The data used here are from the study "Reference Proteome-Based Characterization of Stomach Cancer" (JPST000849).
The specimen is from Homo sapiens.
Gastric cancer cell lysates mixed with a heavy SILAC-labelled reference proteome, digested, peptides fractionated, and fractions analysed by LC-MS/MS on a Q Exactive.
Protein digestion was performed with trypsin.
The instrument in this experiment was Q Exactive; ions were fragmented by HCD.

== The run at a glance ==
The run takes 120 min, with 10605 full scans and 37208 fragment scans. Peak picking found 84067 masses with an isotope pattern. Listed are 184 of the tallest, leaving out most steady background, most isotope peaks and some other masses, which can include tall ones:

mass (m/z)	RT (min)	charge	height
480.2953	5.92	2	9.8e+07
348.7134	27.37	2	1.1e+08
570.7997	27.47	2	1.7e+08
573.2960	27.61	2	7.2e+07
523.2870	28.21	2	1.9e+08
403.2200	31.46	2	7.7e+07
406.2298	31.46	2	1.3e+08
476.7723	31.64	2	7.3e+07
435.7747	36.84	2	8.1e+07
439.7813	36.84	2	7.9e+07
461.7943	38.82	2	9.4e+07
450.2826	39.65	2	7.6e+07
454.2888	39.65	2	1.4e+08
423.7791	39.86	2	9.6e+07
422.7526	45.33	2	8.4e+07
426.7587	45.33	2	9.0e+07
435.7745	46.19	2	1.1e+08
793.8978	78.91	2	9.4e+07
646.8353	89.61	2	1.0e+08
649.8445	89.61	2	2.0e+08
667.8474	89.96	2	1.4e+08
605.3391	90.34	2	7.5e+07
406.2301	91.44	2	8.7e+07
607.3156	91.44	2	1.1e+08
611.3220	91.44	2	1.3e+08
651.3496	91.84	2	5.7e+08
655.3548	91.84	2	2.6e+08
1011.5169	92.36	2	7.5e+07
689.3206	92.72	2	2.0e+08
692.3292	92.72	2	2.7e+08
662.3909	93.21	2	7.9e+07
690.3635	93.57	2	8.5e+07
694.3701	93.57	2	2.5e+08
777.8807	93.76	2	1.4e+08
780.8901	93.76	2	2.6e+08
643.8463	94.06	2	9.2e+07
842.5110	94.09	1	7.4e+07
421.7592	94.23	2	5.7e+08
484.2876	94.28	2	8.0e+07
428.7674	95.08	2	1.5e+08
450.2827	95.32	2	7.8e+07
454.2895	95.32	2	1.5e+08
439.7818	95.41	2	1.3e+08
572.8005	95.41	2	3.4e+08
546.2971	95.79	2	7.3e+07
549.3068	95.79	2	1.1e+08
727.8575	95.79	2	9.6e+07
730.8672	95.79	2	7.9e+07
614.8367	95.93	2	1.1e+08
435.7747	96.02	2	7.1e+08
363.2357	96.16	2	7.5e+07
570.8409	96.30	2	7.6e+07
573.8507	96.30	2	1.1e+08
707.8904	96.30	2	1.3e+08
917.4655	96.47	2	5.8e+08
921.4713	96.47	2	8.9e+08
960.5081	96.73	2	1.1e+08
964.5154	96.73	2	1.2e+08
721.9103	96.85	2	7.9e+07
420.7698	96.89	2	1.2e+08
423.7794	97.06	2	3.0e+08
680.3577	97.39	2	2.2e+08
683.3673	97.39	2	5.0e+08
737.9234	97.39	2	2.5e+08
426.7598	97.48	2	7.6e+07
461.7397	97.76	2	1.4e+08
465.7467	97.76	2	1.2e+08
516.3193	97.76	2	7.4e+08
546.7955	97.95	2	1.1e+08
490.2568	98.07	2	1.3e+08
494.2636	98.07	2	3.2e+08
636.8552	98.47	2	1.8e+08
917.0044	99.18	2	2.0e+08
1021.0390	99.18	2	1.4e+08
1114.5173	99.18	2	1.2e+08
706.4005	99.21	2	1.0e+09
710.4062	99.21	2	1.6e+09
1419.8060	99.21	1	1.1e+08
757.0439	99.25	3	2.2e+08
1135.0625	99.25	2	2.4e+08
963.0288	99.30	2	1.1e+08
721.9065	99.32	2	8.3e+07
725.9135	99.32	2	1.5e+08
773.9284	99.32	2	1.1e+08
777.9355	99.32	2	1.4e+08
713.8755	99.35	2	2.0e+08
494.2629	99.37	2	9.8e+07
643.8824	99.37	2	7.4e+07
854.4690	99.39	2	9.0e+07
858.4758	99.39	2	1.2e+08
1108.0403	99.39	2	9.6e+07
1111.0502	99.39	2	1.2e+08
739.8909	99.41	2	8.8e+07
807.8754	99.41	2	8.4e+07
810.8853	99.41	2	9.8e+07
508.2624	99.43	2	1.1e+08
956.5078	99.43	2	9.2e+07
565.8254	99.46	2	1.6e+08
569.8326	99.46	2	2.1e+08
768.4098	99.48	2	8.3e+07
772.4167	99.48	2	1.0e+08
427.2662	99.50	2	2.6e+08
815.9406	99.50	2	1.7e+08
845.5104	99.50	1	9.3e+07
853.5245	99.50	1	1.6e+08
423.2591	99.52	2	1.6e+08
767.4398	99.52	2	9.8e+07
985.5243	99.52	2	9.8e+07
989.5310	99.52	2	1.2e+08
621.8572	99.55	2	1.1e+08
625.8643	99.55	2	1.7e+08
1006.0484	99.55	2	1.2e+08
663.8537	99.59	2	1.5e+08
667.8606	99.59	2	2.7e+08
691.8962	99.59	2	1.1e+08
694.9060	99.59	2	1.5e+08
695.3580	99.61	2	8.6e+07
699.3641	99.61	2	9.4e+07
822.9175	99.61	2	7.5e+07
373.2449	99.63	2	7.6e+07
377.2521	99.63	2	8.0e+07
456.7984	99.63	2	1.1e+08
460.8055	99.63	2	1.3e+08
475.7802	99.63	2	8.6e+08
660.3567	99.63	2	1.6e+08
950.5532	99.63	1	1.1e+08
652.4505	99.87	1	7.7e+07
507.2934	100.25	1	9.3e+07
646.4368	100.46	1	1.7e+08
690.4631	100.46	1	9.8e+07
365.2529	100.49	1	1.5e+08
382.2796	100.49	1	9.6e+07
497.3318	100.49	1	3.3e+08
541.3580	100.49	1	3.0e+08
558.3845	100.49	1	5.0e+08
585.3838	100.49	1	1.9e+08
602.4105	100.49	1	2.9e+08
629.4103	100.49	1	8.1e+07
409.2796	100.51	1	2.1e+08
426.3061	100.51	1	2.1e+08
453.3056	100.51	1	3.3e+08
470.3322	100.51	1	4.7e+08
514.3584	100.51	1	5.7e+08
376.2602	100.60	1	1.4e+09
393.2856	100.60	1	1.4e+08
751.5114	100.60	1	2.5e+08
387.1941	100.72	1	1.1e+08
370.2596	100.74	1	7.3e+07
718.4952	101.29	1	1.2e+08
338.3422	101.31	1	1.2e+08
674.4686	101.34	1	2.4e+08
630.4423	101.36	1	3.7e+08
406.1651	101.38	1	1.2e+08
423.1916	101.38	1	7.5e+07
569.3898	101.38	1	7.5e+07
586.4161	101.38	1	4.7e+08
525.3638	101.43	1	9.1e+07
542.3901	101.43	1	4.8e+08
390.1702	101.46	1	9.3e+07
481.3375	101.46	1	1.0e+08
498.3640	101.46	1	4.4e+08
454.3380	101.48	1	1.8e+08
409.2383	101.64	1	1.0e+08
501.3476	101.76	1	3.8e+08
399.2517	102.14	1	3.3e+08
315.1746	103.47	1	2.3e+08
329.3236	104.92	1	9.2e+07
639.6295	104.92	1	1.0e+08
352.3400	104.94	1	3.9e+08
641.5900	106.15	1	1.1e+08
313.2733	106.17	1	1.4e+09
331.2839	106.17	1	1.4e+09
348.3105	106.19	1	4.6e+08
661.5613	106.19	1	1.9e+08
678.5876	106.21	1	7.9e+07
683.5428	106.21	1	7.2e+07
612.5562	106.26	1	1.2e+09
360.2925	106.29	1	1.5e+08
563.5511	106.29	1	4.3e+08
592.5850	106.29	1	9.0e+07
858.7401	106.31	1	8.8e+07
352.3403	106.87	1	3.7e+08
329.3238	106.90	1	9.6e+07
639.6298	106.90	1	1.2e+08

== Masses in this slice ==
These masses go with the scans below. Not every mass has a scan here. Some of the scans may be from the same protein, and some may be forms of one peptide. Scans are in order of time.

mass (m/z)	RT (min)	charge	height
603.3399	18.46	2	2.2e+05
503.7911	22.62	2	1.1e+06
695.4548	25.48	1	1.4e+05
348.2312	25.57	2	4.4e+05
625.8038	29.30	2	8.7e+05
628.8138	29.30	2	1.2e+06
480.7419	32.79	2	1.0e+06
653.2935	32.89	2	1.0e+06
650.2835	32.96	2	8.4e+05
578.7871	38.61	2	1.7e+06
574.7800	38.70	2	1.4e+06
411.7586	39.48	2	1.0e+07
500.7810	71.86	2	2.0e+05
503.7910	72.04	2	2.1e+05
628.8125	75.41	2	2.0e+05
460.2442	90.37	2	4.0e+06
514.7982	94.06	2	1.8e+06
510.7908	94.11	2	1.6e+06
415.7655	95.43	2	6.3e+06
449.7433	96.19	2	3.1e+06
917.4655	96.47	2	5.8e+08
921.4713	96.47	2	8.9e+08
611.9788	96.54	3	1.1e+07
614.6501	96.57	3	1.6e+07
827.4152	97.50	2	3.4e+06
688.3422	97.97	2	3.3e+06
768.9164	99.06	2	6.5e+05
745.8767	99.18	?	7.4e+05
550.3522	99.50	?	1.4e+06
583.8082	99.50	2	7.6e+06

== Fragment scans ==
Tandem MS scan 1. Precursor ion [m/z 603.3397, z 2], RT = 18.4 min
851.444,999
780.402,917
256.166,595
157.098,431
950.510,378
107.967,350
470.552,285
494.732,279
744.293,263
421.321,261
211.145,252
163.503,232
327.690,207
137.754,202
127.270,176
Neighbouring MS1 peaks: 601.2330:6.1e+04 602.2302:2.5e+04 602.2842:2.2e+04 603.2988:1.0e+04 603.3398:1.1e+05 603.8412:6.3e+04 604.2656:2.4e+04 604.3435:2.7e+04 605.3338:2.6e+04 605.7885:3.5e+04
Possible identities:
#1 GVVVAGQSQAGAR(+6), 90%
Identified fragments:
851.444,999 = y9
780.402,917 = y8
256.166,595 = b3
157.098,431 = b2
950.510,378 = y10
107.967,350 = ?
470.552,285 = ?
494.732,279 = ?
744.293,263 = ?
421.321,261 = ?
211.145,252 = ?
163.503,232 = ?
327.690,207 = ?
137.754,202 = ?
127.270,176 = ?

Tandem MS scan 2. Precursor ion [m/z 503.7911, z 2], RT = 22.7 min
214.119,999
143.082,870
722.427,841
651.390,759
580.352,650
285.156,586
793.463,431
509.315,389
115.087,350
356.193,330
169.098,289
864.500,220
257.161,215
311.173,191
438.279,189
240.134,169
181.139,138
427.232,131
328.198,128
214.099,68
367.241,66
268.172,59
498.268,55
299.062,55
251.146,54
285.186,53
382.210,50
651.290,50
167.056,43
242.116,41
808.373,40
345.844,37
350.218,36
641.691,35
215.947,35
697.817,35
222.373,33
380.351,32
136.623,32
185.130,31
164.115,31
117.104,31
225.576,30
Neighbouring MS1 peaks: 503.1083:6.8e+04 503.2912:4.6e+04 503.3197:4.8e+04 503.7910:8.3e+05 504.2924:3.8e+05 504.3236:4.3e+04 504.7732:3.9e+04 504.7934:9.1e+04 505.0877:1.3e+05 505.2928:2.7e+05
Possible identities:
#1 AAAAAAAAAVSR(+6), 99%
Identified fragments:
214.119,999 = b3
143.082,870 = b2
722.427,841 = y8
651.390,759 = y7
580.352,650 = y6
285.156,586 = b4
793.463,431 = y9
509.315,389 = y5
115.087,350 = a2
356.193,330 = b5
169.098,289 = ?
864.500,220 = y10
257.161,215 = a4
311.173,191 = ?
438.279,189 = y4
240.134,169 = ?
181.139,138 = y1
427.232,131 = b6
328.198,128 = a5
214.099,68 = ?
367.241,66 = y3
268.172,59 = y2
498.268,55 = b7
299.062,55 = ?
251.146,54 = y2-NH3
285.186,53 = ?
382.210,50 = ?
651.290,50 = ?
167.056,43 = ?
242.116,41 = ?
808.373,40 = ?
345.844,37 = ?
350.218,36 = ?
641.691,35 = ?
215.947,35 = ?
697.817,35 = ?
222.373,33 = ?
380.351,32 = ?
136.623,32 = ?
185.130,31 = ?
164.115,31 = y1-NH3
117.104,31 = ?
225.576,30 = ?

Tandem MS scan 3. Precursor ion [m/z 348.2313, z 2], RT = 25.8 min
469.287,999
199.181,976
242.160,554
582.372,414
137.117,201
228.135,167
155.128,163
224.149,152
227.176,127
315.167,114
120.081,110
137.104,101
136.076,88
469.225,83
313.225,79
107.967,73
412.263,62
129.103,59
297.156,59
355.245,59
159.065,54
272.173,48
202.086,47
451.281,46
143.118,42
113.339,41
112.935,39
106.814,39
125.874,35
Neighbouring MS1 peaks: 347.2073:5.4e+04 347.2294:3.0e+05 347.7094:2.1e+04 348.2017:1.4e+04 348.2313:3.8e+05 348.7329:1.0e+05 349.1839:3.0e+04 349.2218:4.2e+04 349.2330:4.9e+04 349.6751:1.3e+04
Possible identities:
#1 LIGGISK(+8), 95%
Identified fragments:
469.287,999 = y5
199.181,976 = a2
242.160,554 = y2
582.372,414 = y6
137.117,201 = y1-H2O
228.135,167 = internal IGG
155.128,163 = y1
224.149,152 = y2-H2O
227.176,127 = b2
315.167,114 = internal GGIS
120.081,110 = ?
137.104,101 = ?
136.076,88 = ?
469.225,83 = ?
313.225,79 = ?
107.967,73 = ?
412.263,62 = y4
129.103,59 = ?
297.156,59 = ?
355.245,59 = y3
159.065,54 = ?
272.173,48 = ?
202.086,47 = ?
451.281,46 = y5-H2O
143.118,42 = ?
113.339,41 = ?
112.935,39 = ?
106.814,39 = ?
125.874,35 = ?

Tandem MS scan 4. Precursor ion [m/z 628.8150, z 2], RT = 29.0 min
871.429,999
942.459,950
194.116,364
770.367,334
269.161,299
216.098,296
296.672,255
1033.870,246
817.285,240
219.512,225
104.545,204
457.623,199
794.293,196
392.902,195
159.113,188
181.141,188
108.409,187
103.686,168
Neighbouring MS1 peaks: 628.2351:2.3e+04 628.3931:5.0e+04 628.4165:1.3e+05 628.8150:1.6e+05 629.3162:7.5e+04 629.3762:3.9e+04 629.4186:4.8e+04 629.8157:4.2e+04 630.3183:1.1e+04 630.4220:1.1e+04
Possible identities:
#1 AGSVATC(cam)QAVMR(+6), 90%
Identified fragments:
871.429,999 = y7
942.459,950 = y8
194.116,364 = ?
770.367,334 = y6
269.161,299 = ?
216.098,296 = b3
296.672,255 = ?
1033.870,246 = ?
817.285,240 = ?
219.512,225 = ?
104.545,204 = ?
457.623,199 = ?
794.293,196 = ?
392.902,195 = ?
159.113,188 = ?
181.141,188 = y1
108.409,187 = ?
103.686,168 = ?

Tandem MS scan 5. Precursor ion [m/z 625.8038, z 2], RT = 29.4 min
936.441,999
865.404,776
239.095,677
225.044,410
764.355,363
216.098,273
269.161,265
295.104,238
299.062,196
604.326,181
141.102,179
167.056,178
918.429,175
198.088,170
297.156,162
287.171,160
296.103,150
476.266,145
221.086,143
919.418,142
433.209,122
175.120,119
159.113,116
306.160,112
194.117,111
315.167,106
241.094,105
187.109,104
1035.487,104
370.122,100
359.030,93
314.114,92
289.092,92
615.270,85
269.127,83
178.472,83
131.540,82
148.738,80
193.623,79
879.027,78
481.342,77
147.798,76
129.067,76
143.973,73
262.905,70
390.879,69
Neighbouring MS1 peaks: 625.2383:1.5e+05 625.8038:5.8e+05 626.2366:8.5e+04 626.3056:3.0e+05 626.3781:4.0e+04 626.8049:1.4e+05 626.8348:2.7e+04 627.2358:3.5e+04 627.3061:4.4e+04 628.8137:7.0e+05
Relative to scan 4, this peptide measures about 6.02 Da lighter. The peaks in common include that scan's b3. Shifted by that mass: scan 4's y1 to 175.120, y6 to 764.355, y7 to 865.404, y8 to 936.441.
Possible identities:
#1 AGSVATC(cam)QAVMR, 99%
Identified fragments:
936.441,999 = y8
865.404,776 = y7
239.095,677 = ?
225.044,410 = ?
764.355,363 = y6
216.098,273 = b3
269.161,265 = ?
295.104,238 = ?
299.062,196 = ?
604.326,181 = y5
141.102,179 = ?
167.056,178 = ?
918.429,175 = y8-H2O
198.088,170 = b3-H2O
297.156,162 = b4-H2O
287.171,160 = a4
296.103,150 = ?
476.266,145 = y4
221.086,143 = ?
919.418,142 = y8-NH3
433.209,122 = y7 2+
175.120,119 = y1
159.113,116 = internal SV-CO
306.160,112 = y2
194.117,111 = ?
315.167,106 = b4
241.094,105 = ?
187.109,104 = internal SV
1035.487,104 = ?
370.122,100 = ?
359.030,93 = ?
314.114,92 = ?
289.092,92 = ?
615.270,85 = ?
269.127,83 = ?
178.472,83 = ?
131.540,82 = ?
148.738,80 = ?
193.623,79 = ?
879.027,78 = ?
481.342,77 = ?
147.798,76 = ?
129.067,76 = b2
143.973,73 = ?
262.905,70 = ?
390.879,69 = ?

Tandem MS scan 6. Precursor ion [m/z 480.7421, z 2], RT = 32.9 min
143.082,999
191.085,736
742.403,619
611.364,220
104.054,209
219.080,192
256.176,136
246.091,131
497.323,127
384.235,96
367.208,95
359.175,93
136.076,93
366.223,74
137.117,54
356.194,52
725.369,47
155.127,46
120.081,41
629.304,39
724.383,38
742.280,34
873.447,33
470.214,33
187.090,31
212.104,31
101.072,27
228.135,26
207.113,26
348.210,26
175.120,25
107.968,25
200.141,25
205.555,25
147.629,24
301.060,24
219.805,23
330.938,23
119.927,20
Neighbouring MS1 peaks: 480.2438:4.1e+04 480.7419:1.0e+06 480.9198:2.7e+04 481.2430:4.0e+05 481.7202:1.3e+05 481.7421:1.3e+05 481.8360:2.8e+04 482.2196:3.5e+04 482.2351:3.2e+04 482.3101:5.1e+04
Possible identities:
#1 SMMNLQTK(+8), 99%
Identified fragments:
143.082,999 = ?
191.085,736 = a2
742.403,619 = y6
611.364,220 = y5
104.054,209 = M immonium
219.080,192 = b2
256.176,136 = y2
246.091,131 = internal MN
497.323,127 = y4
384.235,96 = y3
367.208,95 = y3-NH3
359.175,93 = internal MNL
136.076,93 = ?
366.223,74 = y3-H2O
137.117,54 = y1-H2O
356.194,52 = internal NLQ
725.369,47 = y6-NH3
155.127,46 = y1
120.081,41 = ?
629.304,39 = ?
724.383,38 = ?
742.280,34 = ?
873.447,33 = y7
470.214,33 = ?
187.090,31 = ?
212.104,31 = ?
101.072,27 = Q immonium
228.135,26 = internal NL
207.113,26 = ?
348.210,26 = ?
175.120,25 = ?
107.968,25 = ?
200.141,25 = internal NL-CO
205.555,25 = ?
147.629,24 = ?
301.060,24 = ?
219.805,23 = ?
330.938,23 = ?
119.927,20 = ?

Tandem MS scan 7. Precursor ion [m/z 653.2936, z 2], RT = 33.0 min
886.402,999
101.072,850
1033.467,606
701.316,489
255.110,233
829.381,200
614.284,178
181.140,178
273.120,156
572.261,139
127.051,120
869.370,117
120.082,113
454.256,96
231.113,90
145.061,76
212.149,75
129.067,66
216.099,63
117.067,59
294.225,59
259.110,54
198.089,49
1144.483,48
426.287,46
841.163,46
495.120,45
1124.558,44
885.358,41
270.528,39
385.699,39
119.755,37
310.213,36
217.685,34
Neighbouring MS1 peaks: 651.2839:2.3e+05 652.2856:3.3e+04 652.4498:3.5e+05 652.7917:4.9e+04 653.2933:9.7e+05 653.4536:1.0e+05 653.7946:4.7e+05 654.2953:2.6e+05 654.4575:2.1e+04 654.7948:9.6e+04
Possible identities:
#1 GSQFGQSC(cam)C(cam)LR(+6), 99%
Identified fragments:
886.402,999 = y7
101.072,850 = Q immonium
1033.467,606 = y8
701.316,489 = y5
255.110,233 = b3-H2O
829.381,200 = y6
614.284,178 = y4
181.140,178 = y1
273.120,156 = b3
572.261,139 = y9-H2O 2+
127.051,120 = b2-H2O
869.370,117 = y7-NH3
120.082,113 = F immonium
454.256,96 = y3
231.113,90 = ?
145.061,76 = b2
212.149,75 = ?
129.067,66 = ?
216.099,63 = internal SQ
117.067,59 = a2
294.225,59 = y2
259.110,54 = ?
198.089,49 = internal SQ-H2O
1144.483,48 = ?
426.287,46 = ?
841.163,46 = ?
495.120,45 = ?
1124.558,44 = ?
885.358,41 = ?
270.528,39 = ?
385.699,39 = ?
119.755,37 = ?
310.213,36 = ?
217.685,34 = ?

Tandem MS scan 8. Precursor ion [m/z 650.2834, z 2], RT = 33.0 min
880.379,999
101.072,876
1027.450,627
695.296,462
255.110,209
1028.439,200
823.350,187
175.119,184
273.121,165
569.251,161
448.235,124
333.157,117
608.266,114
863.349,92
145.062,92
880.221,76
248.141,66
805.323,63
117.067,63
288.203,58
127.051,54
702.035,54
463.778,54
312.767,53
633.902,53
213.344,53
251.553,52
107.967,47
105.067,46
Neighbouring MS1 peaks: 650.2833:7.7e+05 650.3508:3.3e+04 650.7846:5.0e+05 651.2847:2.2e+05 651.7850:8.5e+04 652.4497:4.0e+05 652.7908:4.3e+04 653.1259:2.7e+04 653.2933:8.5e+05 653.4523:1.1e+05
Relative to scan 7, this peptide measures about 6.02 Da lighter. Recurring here: scan 7's b2 and b3. Shifted by that mass: scan 7's y1 to 175.119, y2 to 288.203, y3 to 448.235, y4 to 608.266, y5 to 695.296.
Possible identities:
#1 GSQFGQSC(cam)C(cam)LR, 99%
Identified fragments:
880.379,999 = y7
101.072,876 = Q immonium
1027.450,627 = y8
695.296,462 = y5
255.110,209 = b3-H2O
1028.439,200 = ?
823.350,187 = y6
175.119,184 = y1
273.121,165 = b3
569.251,161 = y9-H2O 2+
448.235,124 = y3
333.157,117 = internal QFG
608.266,114 = y4
863.349,92 = y7-NH3
145.062,92 = b2
880.221,76 = ?
248.141,66 = ?
805.323,63 = ?
117.067,63 = a2
288.203,58 = y2
127.051,54 = b2-H2O
702.035,54 = ?
463.778,54 = ?
312.767,53 = ?
633.902,53 = ?
213.344,53 = ?
251.553,52 = ?
107.967,47 = ?
105.067,46 = ?

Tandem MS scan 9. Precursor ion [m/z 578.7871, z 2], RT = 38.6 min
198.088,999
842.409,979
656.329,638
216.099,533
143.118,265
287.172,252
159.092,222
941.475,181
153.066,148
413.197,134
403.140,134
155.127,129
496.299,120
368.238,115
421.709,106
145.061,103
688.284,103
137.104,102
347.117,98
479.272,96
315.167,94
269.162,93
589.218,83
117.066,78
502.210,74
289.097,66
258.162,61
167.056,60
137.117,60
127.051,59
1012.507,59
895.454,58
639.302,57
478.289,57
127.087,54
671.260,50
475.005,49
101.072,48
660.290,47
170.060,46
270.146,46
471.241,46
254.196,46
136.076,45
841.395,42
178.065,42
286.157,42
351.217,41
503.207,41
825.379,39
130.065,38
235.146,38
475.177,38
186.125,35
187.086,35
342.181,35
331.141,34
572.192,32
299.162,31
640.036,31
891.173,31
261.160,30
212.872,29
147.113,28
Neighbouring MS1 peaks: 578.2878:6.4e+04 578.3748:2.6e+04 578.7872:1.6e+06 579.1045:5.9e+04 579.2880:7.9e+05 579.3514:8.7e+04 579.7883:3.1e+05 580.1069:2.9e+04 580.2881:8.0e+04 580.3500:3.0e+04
Possible identities:
#1 GSAVWC(cam)QNVK(+8), 99%
Identified fragments:
198.088,999 = b3-H2O
842.409,979 = y6
656.329,638 = y5
216.099,533 = b3
143.118,265 = ?
287.172,252 = a4
159.092,222 = W immonium
941.475,181 = y7
153.066,148 = ?
413.197,134 = y6-NH3 2+
403.140,134 = internal C(cam)QN
155.127,129 = y1
496.299,120 = y4
368.238,115 = y3
421.709,106 = y6 2+
145.061,103 = b2
688.284,103 = ?
137.104,102 = ?
347.117,98 = internal WC(cam)
479.272,96 = y4-NH3
315.167,94 = b4
269.162,93 = ?
589.218,83 = internal WC(cam)QN
117.066,78 = a2
502.210,74 = internal C(cam)QNV
289.097,66 = internal C(cam)Q
258.162,61 = internal VW-CO
167.056,60 = ?
137.117,60 = y1-H2O
127.051,59 = b2-H2O
1012.507,59 = y8
895.454,58 = ?
639.302,57 = y5-NH3
478.289,57 = y4-H2O
127.087,54 = ?
671.260,50 = ?
475.005,49 = ?
101.072,48 = Q immonium
660.290,47 = ?
170.060,46 = ?
270.146,46 = ?
471.241,46 = y7 2+
254.196,46 = y2
136.076,45 = ?
841.395,42 = ?
178.065,42 = ?
286.157,42 = internal VW
351.217,41 = y3-NH3
503.207,41 = ?
825.379,39 = y6-NH3
130.065,38 = ?
235.146,38 = ?
475.177,38 = internal WC(cam)Q
186.125,35 = ?
187.086,35 = ?
342.181,35 = internal QNV
331.141,34 = ?
572.192,32 = ?
299.162,31 = ?
640.036,31 = ?
891.173,31 = ?
261.160,30 = ?
212.872,29 = ?
147.113,28 = ?

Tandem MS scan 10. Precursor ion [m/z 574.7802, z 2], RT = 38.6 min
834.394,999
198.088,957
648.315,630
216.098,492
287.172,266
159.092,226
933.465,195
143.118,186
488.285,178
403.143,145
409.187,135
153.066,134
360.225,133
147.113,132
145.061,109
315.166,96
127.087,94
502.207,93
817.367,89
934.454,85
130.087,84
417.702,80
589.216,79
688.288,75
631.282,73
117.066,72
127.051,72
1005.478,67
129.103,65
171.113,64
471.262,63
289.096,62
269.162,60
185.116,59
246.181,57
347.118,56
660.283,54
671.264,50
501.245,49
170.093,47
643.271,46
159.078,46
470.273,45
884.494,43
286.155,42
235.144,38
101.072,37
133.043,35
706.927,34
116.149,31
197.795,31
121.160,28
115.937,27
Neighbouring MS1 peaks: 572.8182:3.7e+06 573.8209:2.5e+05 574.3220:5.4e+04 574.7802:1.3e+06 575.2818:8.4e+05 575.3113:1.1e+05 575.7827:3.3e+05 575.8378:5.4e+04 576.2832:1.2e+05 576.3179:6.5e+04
Relative to scan 9, the neutral mass is about 8.01 Da lighter. The peaks in common include scan 9's b2, b3 and b4. Shifted by that mass: that scan's y1 to 147.113, y2 to 246.181, y3 to 360.225, y4 to 488.285, y5 to 648.315.
Possible identities:
#1 GSAVWC(cam)QNVK, 99%
Identified fragments:
834.394,999 = y6
198.088,957 = b3-H2O
648.315,630 = y5
216.098,492 = b3
287.172,266 = a4
159.092,226 = W immonium
933.465,195 = y7
143.118,186 = internal AV-CO
488.285,178 = y4
403.143,145 = internal C(cam)QN
409.187,135 = y6-NH3 2+
153.066,134 = ?
360.225,133 = y3
147.113,132 = y1
145.061,109 = b2
315.166,96 = b4
127.087,94 = ?
502.207,93 = internal C(cam)QNV
817.367,89 = y6-NH3
934.454,85 = ?
130.087,84 = y1-NH3
417.702,80 = y6 2+
589.216,79 = internal WC(cam)QN
688.288,75 = ?
631.282,73 = y5-NH3
117.066,72 = a2
127.051,72 = b2-H2O
1005.478,67 = ?
129.103,65 = y1-H2O
171.113,64 = internal AV
471.262,63 = y4-NH3
289.096,62 = internal C(cam)Q
269.162,60 = ?
185.116,59 = ?
246.181,57 = y2
347.118,56 = internal WC(cam)
660.283,54 = ?
671.264,50 = ?
501.245,49 = b5
170.093,47 = ?
643.271,46 = b6-H2O
159.078,46 = internal SA
470.273,45 = y4-H2O
884.494,43 = ?
286.155,42 = internal VW
235.144,38 = ?
101.072,37 = Q immonium
133.043,35 = C(cam) immonium
706.927,34 = ?
116.149,31 = ?
197.795,31 = ?
121.160,28 = ?
115.937,27 = ?

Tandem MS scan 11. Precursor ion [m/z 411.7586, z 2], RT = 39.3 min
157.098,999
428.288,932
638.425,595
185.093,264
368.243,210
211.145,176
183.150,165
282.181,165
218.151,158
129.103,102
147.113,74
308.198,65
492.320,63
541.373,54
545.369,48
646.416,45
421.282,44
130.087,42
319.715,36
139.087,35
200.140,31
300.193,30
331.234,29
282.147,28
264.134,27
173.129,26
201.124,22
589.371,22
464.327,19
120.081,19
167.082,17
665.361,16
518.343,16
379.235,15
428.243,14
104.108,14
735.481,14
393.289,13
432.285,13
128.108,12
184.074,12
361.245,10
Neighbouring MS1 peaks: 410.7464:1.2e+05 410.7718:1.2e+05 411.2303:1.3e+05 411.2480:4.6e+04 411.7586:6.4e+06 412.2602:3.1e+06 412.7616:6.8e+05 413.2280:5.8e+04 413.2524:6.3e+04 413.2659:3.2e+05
Possible identities:
#1 SPPIPLAK, 99%
Identified fragments:
157.098,999 = a2
428.288,932 = y4
638.425,595 = y6
185.093,264 = b2
368.243,210 = y7 2+
211.145,176 = internal PI
183.150,165 = internal PI-CO
282.181,165 = internal PLA
218.151,158 = y2
129.103,102 = y1-H2O
147.113,74 = y1
308.198,65 = internal PPI
492.320,63 = internal PIPLA
541.373,54 = y5
545.369,48 = ?
646.416,45 = ?
421.282,44 = internal PIPL
130.087,42 = y1-NH3
319.715,36 = y6 2+
139.087,35 = ?
200.140,31 = y2-H2O
300.193,30 = ?
331.234,29 = y3
282.147,28 = b3
264.134,27 = b3-H2O
173.129,26 = ?
201.124,22 = y2-NH3
589.371,22 = internal PPIPLA
464.327,19 = ?
120.081,19 = ?
167.082,17 = b2-H2O
665.361,16 = ?
518.343,16 = ?
379.235,15 = ?
428.243,14 = ?
104.108,14 = ?
735.481,14 = y7
393.289,13 = ?
432.285,13 = ?
128.108,12 = ?
184.074,12 = ?
361.245,10 = ?

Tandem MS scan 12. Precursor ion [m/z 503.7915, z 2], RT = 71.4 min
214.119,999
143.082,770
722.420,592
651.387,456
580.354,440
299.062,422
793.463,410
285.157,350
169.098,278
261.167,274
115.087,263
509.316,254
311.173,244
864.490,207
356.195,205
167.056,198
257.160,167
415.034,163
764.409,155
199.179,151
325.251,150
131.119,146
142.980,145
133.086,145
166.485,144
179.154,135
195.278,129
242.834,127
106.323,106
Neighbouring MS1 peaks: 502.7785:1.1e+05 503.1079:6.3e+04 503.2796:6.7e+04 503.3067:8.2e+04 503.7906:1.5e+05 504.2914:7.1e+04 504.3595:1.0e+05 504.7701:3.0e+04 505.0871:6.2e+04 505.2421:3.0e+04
Same precursor as scan 2, but 49 min later. The peaks in common include that scan's b4, b5, y5, y6, y7, y8, y9 and y10.
Possible identities:
#1 AAAAAAAAAVSR(+6), 99%
Identified fragments:
214.119,999 = b3
143.082,770 = b2
722.420,592 = y8
651.387,456 = y7
580.354,440 = y6
299.062,422 = ?
793.463,410 = y9
285.157,350 = b4
169.098,278 = ?
261.167,274 = ?
115.087,263 = a2
509.316,254 = y5
311.173,244 = ?
864.490,207 = y10
356.195,205 = b5
167.056,198 = ?
257.160,167 = a4
415.034,163 = ?
764.409,155 = ?
199.179,151 = ?
325.251,150 = ?
131.119,146 = ?
142.980,145 = ?
133.086,145 = ?
166.485,144 = ?
179.154,135 = ?
195.278,129 = ?
242.834,127 = ?
106.323,106 = ?

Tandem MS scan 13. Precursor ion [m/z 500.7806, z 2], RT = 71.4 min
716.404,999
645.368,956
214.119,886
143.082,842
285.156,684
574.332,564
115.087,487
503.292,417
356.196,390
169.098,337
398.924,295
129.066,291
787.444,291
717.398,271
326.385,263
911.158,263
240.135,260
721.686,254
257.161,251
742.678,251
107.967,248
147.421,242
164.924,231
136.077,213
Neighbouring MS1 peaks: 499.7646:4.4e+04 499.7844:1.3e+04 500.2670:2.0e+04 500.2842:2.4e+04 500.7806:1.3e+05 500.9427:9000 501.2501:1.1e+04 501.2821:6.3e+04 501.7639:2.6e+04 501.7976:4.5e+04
Against scan 2, the neutral mass is about 6.02 Da lighter. The peaks in common include that scan's b2, b3, b4 and b5. Shifted by that mass: that scan's y5 to 503.292, y6 to 574.332, y7 to 645.368, y8 to 716.404, y9 to 787.444.
Possible identities:
#1 AAAAAAAAAVSR, 99%
Identified fragments:
716.404,999 = y8
645.368,956 = y7
214.119,886 = b3
143.082,842 = b2
285.156,684 = b4
574.332,564 = y6
115.087,487 = a2
503.292,417 = y5
356.196,390 = b5
169.098,337 = ?
398.924,295 = ?
129.066,291 = ?
787.444,291 = y9
717.398,271 = ?
326.385,263 = ?
911.158,263 = ?
240.135,260 = ?
721.686,254 = ?
257.161,251 = a4
742.678,251 = ?
107.967,248 = ?
147.421,242 = ?
164.924,231 = ?
136.077,213 = ?

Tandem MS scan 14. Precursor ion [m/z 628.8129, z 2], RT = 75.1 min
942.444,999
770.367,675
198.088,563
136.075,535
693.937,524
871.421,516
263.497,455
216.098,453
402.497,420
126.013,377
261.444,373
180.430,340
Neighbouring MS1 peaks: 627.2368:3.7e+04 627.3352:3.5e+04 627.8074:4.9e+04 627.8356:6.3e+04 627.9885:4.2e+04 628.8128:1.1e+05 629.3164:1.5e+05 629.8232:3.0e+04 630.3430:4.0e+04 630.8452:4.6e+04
Same precursor as scan 4, but 46 min later. The peaks in common include scan 4's b3, y6, y7 and y8.
Possible identities:
#1 AGSVATC(cam)QAVMR(+6), 90%
Identified fragments:
942.444,999 = y8
770.367,675 = y6
198.088,563 = b3-H2O
136.075,535 = ?
693.937,524 = ?
871.421,516 = y7
263.497,455 = ?
216.098,453 = b3
402.497,420 = ?
126.013,377 = ?
261.444,373 = ?
180.430,340 = ?

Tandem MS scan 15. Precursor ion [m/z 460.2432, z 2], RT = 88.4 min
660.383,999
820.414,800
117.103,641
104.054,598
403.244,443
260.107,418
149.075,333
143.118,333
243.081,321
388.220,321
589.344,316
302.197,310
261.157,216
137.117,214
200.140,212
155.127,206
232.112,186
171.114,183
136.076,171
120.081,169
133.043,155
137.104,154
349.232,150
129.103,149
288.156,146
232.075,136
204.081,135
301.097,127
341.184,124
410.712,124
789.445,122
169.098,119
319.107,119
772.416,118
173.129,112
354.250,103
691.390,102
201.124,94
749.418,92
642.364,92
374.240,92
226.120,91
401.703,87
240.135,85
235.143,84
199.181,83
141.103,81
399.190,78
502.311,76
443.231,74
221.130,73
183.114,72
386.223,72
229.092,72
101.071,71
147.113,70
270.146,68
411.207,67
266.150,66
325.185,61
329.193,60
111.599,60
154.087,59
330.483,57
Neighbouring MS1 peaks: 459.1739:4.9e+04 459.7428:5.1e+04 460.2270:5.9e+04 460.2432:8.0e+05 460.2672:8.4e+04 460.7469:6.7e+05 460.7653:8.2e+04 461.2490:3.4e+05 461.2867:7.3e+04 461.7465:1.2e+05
Possible identities:
#1 VC(cam)ASVTFK(+8), 99%
Identified fragments:
660.383,999 = y6
820.414,800 = y7
117.103,641 = ?
104.054,598 = ?
403.244,443 = y3
260.107,418 = b2
149.075,333 = ?
143.118,333 = ?
243.081,321 = ?
388.220,321 = ?
589.344,316 = y5
302.197,310 = y2
261.157,216 = ?
137.117,214 = y1-H2O
200.140,212 = ?
155.127,206 = y1
232.112,186 = a2
171.114,183 = ?
136.076,171 = ?
120.081,169 = F immonium
133.043,155 = C(cam) immonium
137.104,154 = ?
349.232,150 = ?
129.103,149 = ?
288.156,146 = internal SVT
232.075,136 = ?
204.081,135 = ?
301.097,127 = internal C(cam)AS-H2O
341.184,124 = ?
410.712,124 = y7 2+
789.445,122 = ?
169.098,119 = ?
319.107,119 = internal C(cam)AS
772.416,118 = ?
173.129,112 = ?
354.250,103 = ?
691.390,102 = ?
201.124,94 = ?
749.418,92 = ?
642.364,92 = y6-H2O
374.240,92 = ?
226.120,91 = ?
401.703,87 = y7-H2O 2+
240.135,85 = ?
235.143,84 = ?
199.181,83 = ?
141.103,81 = ?
399.190,78 = ?
502.311,76 = y4
443.231,74 = ?
221.130,73 = ?
183.114,72 = ?
386.223,72 = y3-NH3
229.092,72 = ?
101.071,71 = ?
147.113,70 = ?
270.146,68 = internal SVT-H2O
411.207,67 = ?
266.150,66 = ?
325.185,61 = ?
329.193,60 = ?
111.599,60 = ?
154.087,59 = ?
330.483,57 = ?

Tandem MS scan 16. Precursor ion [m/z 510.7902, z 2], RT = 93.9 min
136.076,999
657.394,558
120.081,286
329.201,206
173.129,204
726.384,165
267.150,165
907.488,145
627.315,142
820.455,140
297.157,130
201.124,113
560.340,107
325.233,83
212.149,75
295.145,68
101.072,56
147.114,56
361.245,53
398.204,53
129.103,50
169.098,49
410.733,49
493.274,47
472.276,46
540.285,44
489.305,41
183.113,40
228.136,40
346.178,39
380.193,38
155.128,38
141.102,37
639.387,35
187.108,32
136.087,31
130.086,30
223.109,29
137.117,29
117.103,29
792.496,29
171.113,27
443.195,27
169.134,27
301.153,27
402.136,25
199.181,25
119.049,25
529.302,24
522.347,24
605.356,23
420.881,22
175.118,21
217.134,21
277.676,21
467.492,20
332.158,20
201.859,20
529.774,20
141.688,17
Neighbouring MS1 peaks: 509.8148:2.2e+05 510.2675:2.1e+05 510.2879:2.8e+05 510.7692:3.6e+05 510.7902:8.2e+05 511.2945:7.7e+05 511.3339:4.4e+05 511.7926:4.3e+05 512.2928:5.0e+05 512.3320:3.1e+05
Possible identities:
#1 LSYPAQTLK, 99%
Identified fragments:
136.076,999 = Y immonium
657.394,558 = y6
120.081,286 = ?
329.201,206 = y6 2+
173.129,204 = a2
726.384,165 = ?
267.150,165 = ?
907.488,145 = y8
627.315,142 = ?
820.455,140 = y7
297.157,130 = internal PAQ
201.124,113 = b2
560.340,107 = y5
325.233,83 = ?
212.149,75 = ?
295.145,68 = ?
101.072,56 = Q immonium
147.114,56 = y1
361.245,53 = y3
398.204,53 = internal PAQT
129.103,50 = y1-H2O
169.098,49 = internal PA
410.733,49 = y7 2+
493.274,47 = ?
472.276,46 = y4-NH3
540.285,44 = ?
489.305,41 = y4
183.113,40 = b2-H2O
228.136,40 = ?
346.178,39 = b3-H2O
380.193,38 = ?
155.128,38 = ?
141.102,37 = internal PA-CO
639.387,35 = y6-H2O
187.108,32 = ?
136.087,31 = ?
130.086,30 = y1-NH3
223.109,29 = ?
137.117,29 = ?
117.103,29 = ?
792.496,29 = ?
171.113,27 = ?
443.195,27 = ?
169.134,27 = ?
301.153,27 = internal AQT
402.136,25 = ?
199.181,25 = ?
119.049,25 = ?
529.302,24 = ?
522.347,24 = ?
605.356,23 = ?
420.881,22 = ?
175.118,21 = ?
217.134,21 = ?
277.676,21 = ?
467.492,20 = ?
332.158,20 = internal YPA
201.859,20 = ?
529.774,20 = ?
141.688,17 = ?

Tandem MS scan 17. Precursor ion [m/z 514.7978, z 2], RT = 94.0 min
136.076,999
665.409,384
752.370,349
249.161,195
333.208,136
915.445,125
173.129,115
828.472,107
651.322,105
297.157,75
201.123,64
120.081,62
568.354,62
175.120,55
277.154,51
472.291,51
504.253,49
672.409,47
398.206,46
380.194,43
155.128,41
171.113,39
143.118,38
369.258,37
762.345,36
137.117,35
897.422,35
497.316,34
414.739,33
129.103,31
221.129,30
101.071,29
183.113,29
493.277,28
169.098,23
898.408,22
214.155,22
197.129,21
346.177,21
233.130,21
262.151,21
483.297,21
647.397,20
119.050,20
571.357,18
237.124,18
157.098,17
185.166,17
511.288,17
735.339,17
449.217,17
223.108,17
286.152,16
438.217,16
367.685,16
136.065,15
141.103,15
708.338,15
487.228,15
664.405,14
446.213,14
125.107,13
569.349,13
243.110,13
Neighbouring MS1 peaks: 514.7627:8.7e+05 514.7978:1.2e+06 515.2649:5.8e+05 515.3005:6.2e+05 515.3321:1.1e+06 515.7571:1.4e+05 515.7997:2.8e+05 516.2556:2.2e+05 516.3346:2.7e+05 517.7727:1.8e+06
Against scan 16, the neutral mass is about 8.02 Da heavier. The peaks in common include that scan's b2. Shifted by that mass: scan 16's y1 to 155.128, y3 to 369.258, y4 to 497.316, y5 to 568.354, y6 to 665.409.
Possible identities:
#1 LSYPAQTLK(+8), 99%
Identified fragments:
136.076,999 = Y immonium
665.409,384 = y6
752.370,349 = ?
249.161,195 = y4 2+
333.208,136 = y6 2+
915.445,125 = ?
173.129,115 = a2
828.472,107 = y7
651.322,105 = ?
297.157,75 = internal PAQ
201.123,64 = b2
120.081,62 = ?
568.354,62 = y5
175.120,55 = ?
277.154,51 = ?
472.291,51 = ?
504.253,49 = ?
672.409,47 = ?
398.206,46 = internal PAQT
380.194,43 = ?
155.128,41 = y1
171.113,39 = ?
143.118,38 = ?
369.258,37 = y3
762.345,36 = ?
137.117,35 = y1-H2O
897.422,35 = ?
497.316,34 = y4
414.739,33 = y7 2+
129.103,31 = ?
221.129,30 = ?
101.071,29 = Q immonium
183.113,29 = b2-H2O
493.277,28 = ?
169.098,23 = internal PA
898.408,22 = ?
214.155,22 = ?
197.129,21 = ?
346.177,21 = b3-H2O
233.130,21 = ?
262.151,21 = ?
483.297,21 = ?
647.397,20 = y6-H2O
119.050,20 = ?
571.357,18 = ?
237.124,18 = ?
157.098,17 = ?
185.166,17 = ?
511.288,17 = internal PAQTL
735.339,17 = ?
449.217,17 = ?
223.108,17 = ?
286.152,16 = ?
438.217,16 = ?
367.685,16 = ?
136.065,15 = ?
141.103,15 = internal PA-CO
708.338,15 = ?
487.228,15 = ?
664.405,14 = ?
446.213,14 = ?
125.107,13 = ?
569.349,13 = ?
243.110,13 = ?

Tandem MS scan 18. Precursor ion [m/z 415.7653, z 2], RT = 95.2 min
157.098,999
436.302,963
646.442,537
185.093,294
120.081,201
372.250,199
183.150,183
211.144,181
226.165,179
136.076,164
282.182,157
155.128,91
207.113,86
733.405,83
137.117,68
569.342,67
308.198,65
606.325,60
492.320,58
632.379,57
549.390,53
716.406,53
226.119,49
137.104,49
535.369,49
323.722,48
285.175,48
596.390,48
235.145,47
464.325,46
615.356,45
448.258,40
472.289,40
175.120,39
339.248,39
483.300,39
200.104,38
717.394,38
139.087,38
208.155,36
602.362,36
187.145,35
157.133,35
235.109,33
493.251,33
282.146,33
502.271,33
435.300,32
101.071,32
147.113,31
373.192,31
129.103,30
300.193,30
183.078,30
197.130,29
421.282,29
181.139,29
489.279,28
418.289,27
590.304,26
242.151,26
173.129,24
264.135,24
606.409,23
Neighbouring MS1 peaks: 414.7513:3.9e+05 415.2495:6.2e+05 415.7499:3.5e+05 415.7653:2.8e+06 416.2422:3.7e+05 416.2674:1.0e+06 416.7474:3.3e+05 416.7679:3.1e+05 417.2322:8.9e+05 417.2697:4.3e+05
Compared with scan 11, this peptide measures about 8.01 Da heavier. Recurring here: that scan's b2 and b3. Moved by the same mass: that scan's y1 to 155.128, y2 to 226.165, y3 to 339.248, y4 to 436.302, y5 to 549.390.
Possible identities:
#1 SPPIPLAK(+8), 99%
Identified fragments:
157.098,999 = a2
436.302,963 = y4
646.442,537 = y6
185.093,294 = b2
120.081,201 = ?
372.250,199 = y7 2+
183.150,183 = internal PI-CO
211.144,181 = internal PI
226.165,179 = y2
136.076,164 = ?
282.182,157 = internal PLA
155.128,91 = y1
207.113,86 = ?
733.405,83 = ?
137.117,68 = y1-H2O
569.342,67 = ?
308.198,65 = internal PPI
606.325,60 = ?
492.320,58 = internal PIPLA
632.379,57 = ?
549.390,53 = y5
716.406,53 = ?
226.119,49 = ?
137.104,49 = ?
535.369,49 = ?
323.722,48 = y6 2+
285.175,48 = ?
596.390,48 = ?
235.145,47 = ?
464.325,46 = ?
615.356,45 = ?
448.258,40 = ?
472.289,40 = ?
175.120,39 = ?
339.248,39 = y3
483.300,39 = ?
200.104,38 = ?
717.394,38 = ?
139.087,38 = ?
208.155,36 = y2-H2O
602.362,36 = ?
187.145,35 = ?
157.133,35 = ?
235.109,33 = ?
493.251,33 = ?
282.146,33 = b3
502.271,33 = ?
435.300,32 = ?
101.071,32 = ?
147.113,31 = ?
373.192,31 = ?
129.103,30 = ?
300.193,30 = ?
183.078,30 = ?
197.130,29 = ?
421.282,29 = internal PIPL
181.139,29 = ?
489.279,28 = ?
418.289,27 = y4-H2O
590.304,26 = ?
242.151,26 = ?
173.129,24 = ?
264.135,24 = b3-H2O
606.409,23 = ?

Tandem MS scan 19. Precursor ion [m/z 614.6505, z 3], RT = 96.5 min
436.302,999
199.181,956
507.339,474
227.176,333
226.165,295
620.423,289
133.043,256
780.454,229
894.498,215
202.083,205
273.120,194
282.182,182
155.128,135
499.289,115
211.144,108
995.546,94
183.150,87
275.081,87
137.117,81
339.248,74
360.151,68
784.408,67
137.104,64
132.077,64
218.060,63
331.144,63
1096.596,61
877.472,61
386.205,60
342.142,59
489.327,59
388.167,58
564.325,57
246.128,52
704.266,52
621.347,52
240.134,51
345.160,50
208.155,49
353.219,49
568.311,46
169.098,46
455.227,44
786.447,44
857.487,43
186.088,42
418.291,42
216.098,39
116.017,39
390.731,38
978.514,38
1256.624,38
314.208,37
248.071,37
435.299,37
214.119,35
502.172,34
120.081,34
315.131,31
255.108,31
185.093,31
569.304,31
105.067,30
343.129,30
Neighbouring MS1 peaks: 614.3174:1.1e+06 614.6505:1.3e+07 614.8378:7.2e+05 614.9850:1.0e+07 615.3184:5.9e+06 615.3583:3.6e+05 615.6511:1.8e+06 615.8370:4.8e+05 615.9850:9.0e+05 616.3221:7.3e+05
Possible identities:
#1 IISNASC(cam)TTNC(cam)LAPLAK(+8), 99%
Identified fragments:
436.302,999 = y4
199.181,956 = a2
507.339,474 = y5
227.176,333 = b2
226.165,295 = y2
620.423,289 = y6
133.043,256 = C(cam) immonium
780.454,229 = y7
894.498,215 = y8
202.083,205 = internal SN
273.120,194 = internal SNA
282.182,182 = internal LAP
155.128,135 = y1
499.289,115 = b5
211.144,108 = internal PL
995.546,94 = y9
183.150,87 = internal PL-CO
275.081,87 = internal NC(cam)
137.117,81 = y1-H2O
339.248,74 = y3
360.151,68 = internal SNAS
784.408,67 = ?
137.104,64 = ?
132.077,64 = ?
218.060,63 = ?
331.144,63 = ?
1096.596,61 = y10
877.472,61 = y8-NH3
386.205,60 = internal ISNA
342.142,59 = ?
489.327,59 = ?
388.167,58 = internal NC(cam)L
564.325,57 = ?
246.128,52 = ?
704.266,52 = ?
621.347,52 = ?
240.134,51 = ?
345.160,50 = internal C(cam)LA
208.155,49 = y2-H2O
353.219,49 = internal APLA
568.311,46 = b6-H2O
169.098,46 = internal AP
455.227,44 = ?
786.447,44 = ?
857.487,43 = ?
186.088,42 = internal NA
418.291,42 = y4-H2O
216.098,39 = internal TN
116.017,39 = ?
390.731,38 = y7 2+
978.514,38 = y9-NH3
1256.624,38 = y11
314.208,37 = b3
248.071,37 = internal SC(cam)
435.299,37 = ?
214.119,35 = ?
502.172,34 = ?
120.081,34 = ?
315.131,31 = ?
255.108,31 = internal SNA-H2O
185.093,31 = ?
569.304,31 = ?
105.067,30 = ?
343.129,30 = ?

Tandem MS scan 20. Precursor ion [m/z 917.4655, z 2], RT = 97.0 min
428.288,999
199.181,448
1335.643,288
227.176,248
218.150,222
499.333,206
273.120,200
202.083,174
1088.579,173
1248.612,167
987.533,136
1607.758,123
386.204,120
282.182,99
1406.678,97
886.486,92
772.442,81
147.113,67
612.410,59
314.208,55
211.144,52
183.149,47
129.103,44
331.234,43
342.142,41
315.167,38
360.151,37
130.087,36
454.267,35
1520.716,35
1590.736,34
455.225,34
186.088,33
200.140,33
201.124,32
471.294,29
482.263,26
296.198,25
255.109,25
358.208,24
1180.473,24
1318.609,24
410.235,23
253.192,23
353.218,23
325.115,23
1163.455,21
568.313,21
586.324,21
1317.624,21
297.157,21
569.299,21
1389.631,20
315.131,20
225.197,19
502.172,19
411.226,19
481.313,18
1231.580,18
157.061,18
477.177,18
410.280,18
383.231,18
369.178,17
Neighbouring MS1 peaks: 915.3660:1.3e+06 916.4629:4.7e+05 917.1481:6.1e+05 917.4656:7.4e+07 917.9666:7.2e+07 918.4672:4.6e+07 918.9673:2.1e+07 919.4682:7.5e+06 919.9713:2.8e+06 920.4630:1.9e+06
Against scan 19, the neutral mass is about 8.01 Da lighter. Shared peaks include that scan's b2 and b3. Moved by the same mass: that scan's y1 to 147.113, y2 to 218.150, y3 to 331.234, y4 to 428.288, y6 to 612.410.
Possible identities:
#1 IISNASC(cam)TTNC(cam)LAPLAK, 99%
Identified fragments:
428.288,999 = y4
199.181,448 = a2
1335.643,288 = y12
227.176,248 = b2
218.150,222 = y2
499.333,206 = ?
273.120,200 = internal SNA
202.083,174 = internal SN
1088.579,173 = y10
1248.612,167 = y11
987.533,136 = y9
1607.758,123 = y15
386.204,120 = internal ISNA
282.182,99 = internal LAP
1406.678,97 = y13
886.486,92 = y8
772.442,81 = y7
147.113,67 = y1
612.410,59 = y6
314.208,55 = b3
211.144,52 = internal PL
183.149,47 = internal PL-CO
129.103,44 = y1-H2O
331.234,43 = y3
342.142,41 = ?
315.167,38 = internal ISN
360.151,37 = internal SNAS
130.087,36 = y1-NH3
454.267,35 = ?
1520.716,35 = y14
1590.736,34 = y15-NH3
455.225,34 = ?
186.088,33 = internal NA
200.140,33 = y2-H2O
201.124,32 = y2-NH3
471.294,29 = ?
482.263,26 = b5-NH3
296.198,25 = b3-H2O
255.109,25 = internal SNA-H2O
358.208,24 = ?
1180.473,24 = ?
1318.609,24 = y12-NH3
410.235,23 = ?
253.192,23 = ?
353.218,23 = internal APLA
325.115,23 = ?
1163.455,21 = ?
568.313,21 = b6-H2O
586.324,21 = b6
1317.624,21 = y12-H2O
297.157,21 = internal ISN-H2O
569.299,21 = b6-NH3
1389.631,20 = ?
315.131,20 = ?
225.197,19 = ?
502.172,19 = ?
411.226,19 = b4-NH3
481.313,18 = ?
1231.580,18 = y11-NH3
157.061,18 = ?
477.177,18 = internal C(cam)TTN
410.280,18 = y4-H2O
383.231,18 = ?
369.178,17 = ?

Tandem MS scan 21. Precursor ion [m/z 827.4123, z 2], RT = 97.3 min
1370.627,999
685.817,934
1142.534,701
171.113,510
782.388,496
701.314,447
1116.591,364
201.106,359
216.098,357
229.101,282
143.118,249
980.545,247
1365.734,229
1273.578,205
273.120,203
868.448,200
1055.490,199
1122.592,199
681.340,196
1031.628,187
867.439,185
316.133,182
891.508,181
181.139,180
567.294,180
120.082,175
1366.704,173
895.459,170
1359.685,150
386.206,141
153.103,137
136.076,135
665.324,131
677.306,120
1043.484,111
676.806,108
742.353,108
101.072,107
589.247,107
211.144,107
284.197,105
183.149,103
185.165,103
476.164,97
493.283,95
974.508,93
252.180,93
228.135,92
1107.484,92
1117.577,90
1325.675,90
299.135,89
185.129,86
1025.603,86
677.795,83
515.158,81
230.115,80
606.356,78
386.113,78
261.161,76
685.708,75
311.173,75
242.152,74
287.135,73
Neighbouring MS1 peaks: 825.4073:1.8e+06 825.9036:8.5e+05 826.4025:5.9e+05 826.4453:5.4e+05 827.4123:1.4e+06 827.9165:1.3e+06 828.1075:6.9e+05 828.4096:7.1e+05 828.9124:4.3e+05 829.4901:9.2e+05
Possible identities:
#1 AVIPMSC(cam)ITNGSGANR(+6), 99%
Identified fragments:
1370.627,999 = y13
685.817,934 = y13 2+
1142.534,701 = y11
171.113,510 = b2
782.388,496 = y8
701.314,447 = ?
1116.591,364 = ?
201.106,359 = internal PM-CO
216.098,357 = internal TN
229.101,282 = internal PM
143.118,249 = a2
980.545,247 = ?
1365.734,229 = ?
1273.578,205 = y12
273.120,203 = internal TNG
868.448,200 = ?
1055.490,199 = y10
1122.592,199 = ?
681.340,196 = y7
1031.628,187 = ?
867.439,185 = ?
316.133,182 = internal PMS
891.508,181 = ?
181.139,180 = y1
567.294,180 = y6
120.082,175 = ?
1366.704,173 = ?
895.459,170 = y9
1359.685,150 = ?
386.206,141 = internal ITNG
153.103,137 = b2-H2O
136.076,135 = ?
665.324,131 = ?
677.306,120 = y13-NH3 2+
1043.484,111 = ?
676.806,108 = y13-H2O 2+
742.353,108 = y14 2+
101.072,107 = ?
589.247,107 = internal PMSC(cam)I
211.144,107 = internal IP
284.197,105 = b3
183.149,103 = internal IP-CO
185.165,103 = ?
476.164,97 = internal PMSC(cam)
493.283,95 = ?
974.508,93 = ?
252.180,93 = ?
228.135,92 = ?
1107.484,92 = ?
1117.577,90 = ?
1325.675,90 = ?
299.135,89 = ?
185.129,86 = ?
1025.603,86 = ?
677.795,83 = ?
515.158,81 = ?
230.115,80 = ?
606.356,78 = ?
386.113,78 = ?
261.161,76 = ?
685.708,75 = ?
311.173,75 = ?
242.152,74 = ?
287.135,73 = ?

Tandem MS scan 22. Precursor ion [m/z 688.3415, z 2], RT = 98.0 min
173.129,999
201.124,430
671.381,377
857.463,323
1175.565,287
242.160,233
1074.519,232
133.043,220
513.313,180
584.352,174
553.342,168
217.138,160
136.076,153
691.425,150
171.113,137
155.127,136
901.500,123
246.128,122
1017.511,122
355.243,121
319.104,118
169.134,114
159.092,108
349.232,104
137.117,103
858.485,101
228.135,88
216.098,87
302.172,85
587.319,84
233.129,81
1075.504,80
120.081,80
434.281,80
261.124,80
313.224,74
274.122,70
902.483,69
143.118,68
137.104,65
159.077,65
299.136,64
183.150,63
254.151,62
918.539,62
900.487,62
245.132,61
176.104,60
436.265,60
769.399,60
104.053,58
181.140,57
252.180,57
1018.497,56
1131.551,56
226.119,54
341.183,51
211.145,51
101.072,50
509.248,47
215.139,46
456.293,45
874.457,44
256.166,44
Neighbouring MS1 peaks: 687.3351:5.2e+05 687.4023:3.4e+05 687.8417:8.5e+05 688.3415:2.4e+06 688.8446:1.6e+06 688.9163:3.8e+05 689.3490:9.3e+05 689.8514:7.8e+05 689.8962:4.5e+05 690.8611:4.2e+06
Possible identities:
#1 SLTGC(cam)WSAGTISK(+8), 99%
Identified fragments:
173.129,999 = a2
201.124,430 = b2
671.381,377 = y7
857.463,323 = y8
1175.565,287 = y11
242.160,233 = y2
1074.519,232 = y10
133.043,220 = C(cam) immonium
513.313,180 = y5
584.352,174 = y6
553.342,168 = ?
217.138,160 = ?
136.076,153 = ?
691.425,150 = ?
171.113,137 = ?
155.127,136 = y1
901.500,123 = ?
246.128,122 = ?
1017.511,122 = ?
355.243,121 = y3
319.104,118 = ?
169.134,114 = ?
159.092,108 = W immonium
349.232,104 = ?
137.117,103 = y1-H2O
858.485,101 = ?
228.135,88 = ?
216.098,87 = internal SAG
302.172,85 = b3
587.319,84 = ?
233.129,81 = ?
1075.504,80 = ?
120.081,80 = ?
434.281,80 = ?
261.124,80 = ?
313.224,74 = ?
274.122,70 = internal WS
902.483,69 = ?
143.118,68 = ?
137.104,65 = ?
159.077,65 = internal TG
299.136,64 = ?
183.150,63 = ?
254.151,62 = ?
918.539,62 = ?
900.487,62 = ?
245.132,61 = ?
176.104,60 = ?
436.265,60 = ?
769.399,60 = ?
104.053,58 = ?
181.140,57 = ?
252.180,57 = ?
1018.497,56 = ?
1131.551,56 = ?
226.119,54 = ?
341.183,51 = b4-H2O
211.145,51 = ?
101.072,50 = ?
509.248,47 = y9 2+
215.139,46 = internal LT
456.293,45 = y4
874.457,44 = ?
256.166,44 = ?

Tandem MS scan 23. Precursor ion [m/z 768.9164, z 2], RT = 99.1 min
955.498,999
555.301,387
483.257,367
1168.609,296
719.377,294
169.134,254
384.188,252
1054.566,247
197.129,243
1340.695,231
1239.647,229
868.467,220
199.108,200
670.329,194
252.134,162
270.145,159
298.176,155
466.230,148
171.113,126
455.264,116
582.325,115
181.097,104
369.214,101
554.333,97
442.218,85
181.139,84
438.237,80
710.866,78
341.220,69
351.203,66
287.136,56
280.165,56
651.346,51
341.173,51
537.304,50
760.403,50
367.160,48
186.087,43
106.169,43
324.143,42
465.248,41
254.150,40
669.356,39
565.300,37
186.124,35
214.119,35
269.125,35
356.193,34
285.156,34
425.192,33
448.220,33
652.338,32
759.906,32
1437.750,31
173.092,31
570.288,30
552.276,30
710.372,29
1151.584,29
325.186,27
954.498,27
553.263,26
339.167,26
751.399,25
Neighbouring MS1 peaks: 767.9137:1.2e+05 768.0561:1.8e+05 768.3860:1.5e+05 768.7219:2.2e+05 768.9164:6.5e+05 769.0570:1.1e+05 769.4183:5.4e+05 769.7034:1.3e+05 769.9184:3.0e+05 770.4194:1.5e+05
Possible identities:
#1 VPTANVSVVDLTC(cam)R(+6), 90%
Identified fragments:
955.498,999 = y8
555.301,387 = y4
483.257,367 = b5
1168.609,296 = y10
719.377,294 = y13 2+
169.134,254 = a2
384.188,252 = internal PTAN
1054.566,247 = y9
197.129,243 = b2
1340.695,231 = y12
1239.647,229 = y11
868.467,220 = y7
199.108,200 = internal PT
670.329,194 = y5
252.134,162 = internal PTA-H2O
270.145,159 = internal PTA
298.176,155 = b3
466.230,148 = b5-NH3
171.113,126 = internal PT-CO
455.264,116 = a5
582.325,115 = b6
181.097,104 = internal PT-H2O
369.214,101 = b4
554.333,97 = a6
442.218,85 = y3
181.139,84 = y1
438.237,80 = ?
710.866,78 = y13-NH3 2+
341.220,69 = a4
351.203,66 = b4-H2O
287.136,56 = internal TAN
280.165,56 = b3-H2O
651.346,51 = b7-H2O
341.173,51 = y2
537.304,50 = ?
760.403,50 = prec-NH3 2+
367.160,48 = ?
186.087,43 = internal AN
106.169,43 = ?
324.143,42 = y2-NH3
465.248,41 = b5-H2O
254.150,40 = ?
669.356,39 = b7
565.300,37 = b6-NH3
186.124,35 = internal NV-CO
214.119,35 = internal NV
269.125,35 = internal TAN-H2O
356.193,34 = ?
285.156,34 = internal ANV
425.192,33 = y3-NH3
448.220,33 = ?
652.338,32 = ?
759.906,32 = prec-H2O 2+
1437.750,31 = y13
173.092,31 = internal TA
570.288,30 = internal PTANVS
552.276,30 = ?
710.372,29 = y13-H2O 2+
1151.584,29 = y10-NH3
325.186,27 = ?
954.498,27 = ?
553.263,26 = ?
339.167,26 = ?
751.399,25 = b8-NH3

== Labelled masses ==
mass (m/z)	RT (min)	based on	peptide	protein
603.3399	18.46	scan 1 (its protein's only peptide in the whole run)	GVVVAGQSQAGAR(+6)	ATXN1L (rests on one peptide)
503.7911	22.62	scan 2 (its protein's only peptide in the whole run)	AAAAAAAAAVSR(+6)	ZFP91 (rests on one peptide)
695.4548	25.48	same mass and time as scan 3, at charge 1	LIGGISK(+8)	MFSD10 (or a close relative)
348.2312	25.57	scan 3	LIGGISK(+8)	MFSD10 (or a close relative)
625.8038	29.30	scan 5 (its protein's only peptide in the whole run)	AGSVATC(cam)QAVMR	PRPF6 (rests on one peptide)
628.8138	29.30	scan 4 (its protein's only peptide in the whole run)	AGSVATC(cam)QAVMR(+6)	PRPF6 (rests on one peptide)
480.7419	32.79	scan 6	SMMNLQTK(+8)	TOP1
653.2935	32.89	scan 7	GSQFGQSC(cam)C(cam)LR(+6)	EPRS1
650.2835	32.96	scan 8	GSQFGQSC(cam)C(cam)LR	EPRS1
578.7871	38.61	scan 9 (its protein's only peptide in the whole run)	GSAVWC(cam)QNVK(+8)	PSAP (rests on one peptide)
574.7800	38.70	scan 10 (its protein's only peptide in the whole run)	GSAVWC(cam)QNVK	PSAP (rests on one peptide)
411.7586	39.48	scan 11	SPPIPLAK	PDIA4
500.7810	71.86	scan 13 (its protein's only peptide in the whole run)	AAAAAAAAAVSR	ZFP91 (rests on one peptide)
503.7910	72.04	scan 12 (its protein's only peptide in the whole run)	AAAAAAAAAVSR(+6)	ZFP91 (rests on one peptide)
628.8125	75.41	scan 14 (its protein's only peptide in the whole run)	AGSVATC(cam)QAVMR(+6)	PRPF6 (rests on one peptide)
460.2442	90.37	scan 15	VC(cam)ASVTFK(+8)	CSE1L
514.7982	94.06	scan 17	LSYPAQTLK(+8)	MFSD10
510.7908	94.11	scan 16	LSYPAQTLK	MFSD10
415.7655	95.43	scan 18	SPPIPLAK(+8)	PDIA4
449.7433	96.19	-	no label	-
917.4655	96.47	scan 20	IISNASC(cam)TTNC(cam)LAPLAK	GAPDH
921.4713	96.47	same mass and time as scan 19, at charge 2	IISNASC(cam)TTNC(cam)LAPLAK(+8)	GAPDH
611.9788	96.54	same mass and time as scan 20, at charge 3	IISNASC(cam)TTNC(cam)LAPLAK	GAPDH
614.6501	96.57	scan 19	IISNASC(cam)TTNC(cam)LAPLAK(+8)	GAPDH
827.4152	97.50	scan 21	AVIPMSC(cam)ITNGSGANR(+6)	EML4
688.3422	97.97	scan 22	SLTGC(cam)WSAGTISK(+8)	KRT80 (or a close relative), a contaminant
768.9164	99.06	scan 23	VPTANVSVVDLTC(cam)R(+6)	GAPDH
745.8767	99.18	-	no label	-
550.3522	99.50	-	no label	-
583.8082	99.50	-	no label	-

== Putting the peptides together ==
- Scans 3, 16 and 17: 2 peptides of Major facilitator superfamily domain-containing protein 10 (MFSD10, Q14728). These scans cover residues 148-154 and 445-453 of its 455 residues. 1 of the peptides could also come from a close relative.
- Scans 19, 20 and 23: 2 peptides of Glyceraldehyde-3-phosphate dehydrogenase (GAPDH, P04406). These scans cover residues 146-162 and 235-248 of its 335 residues.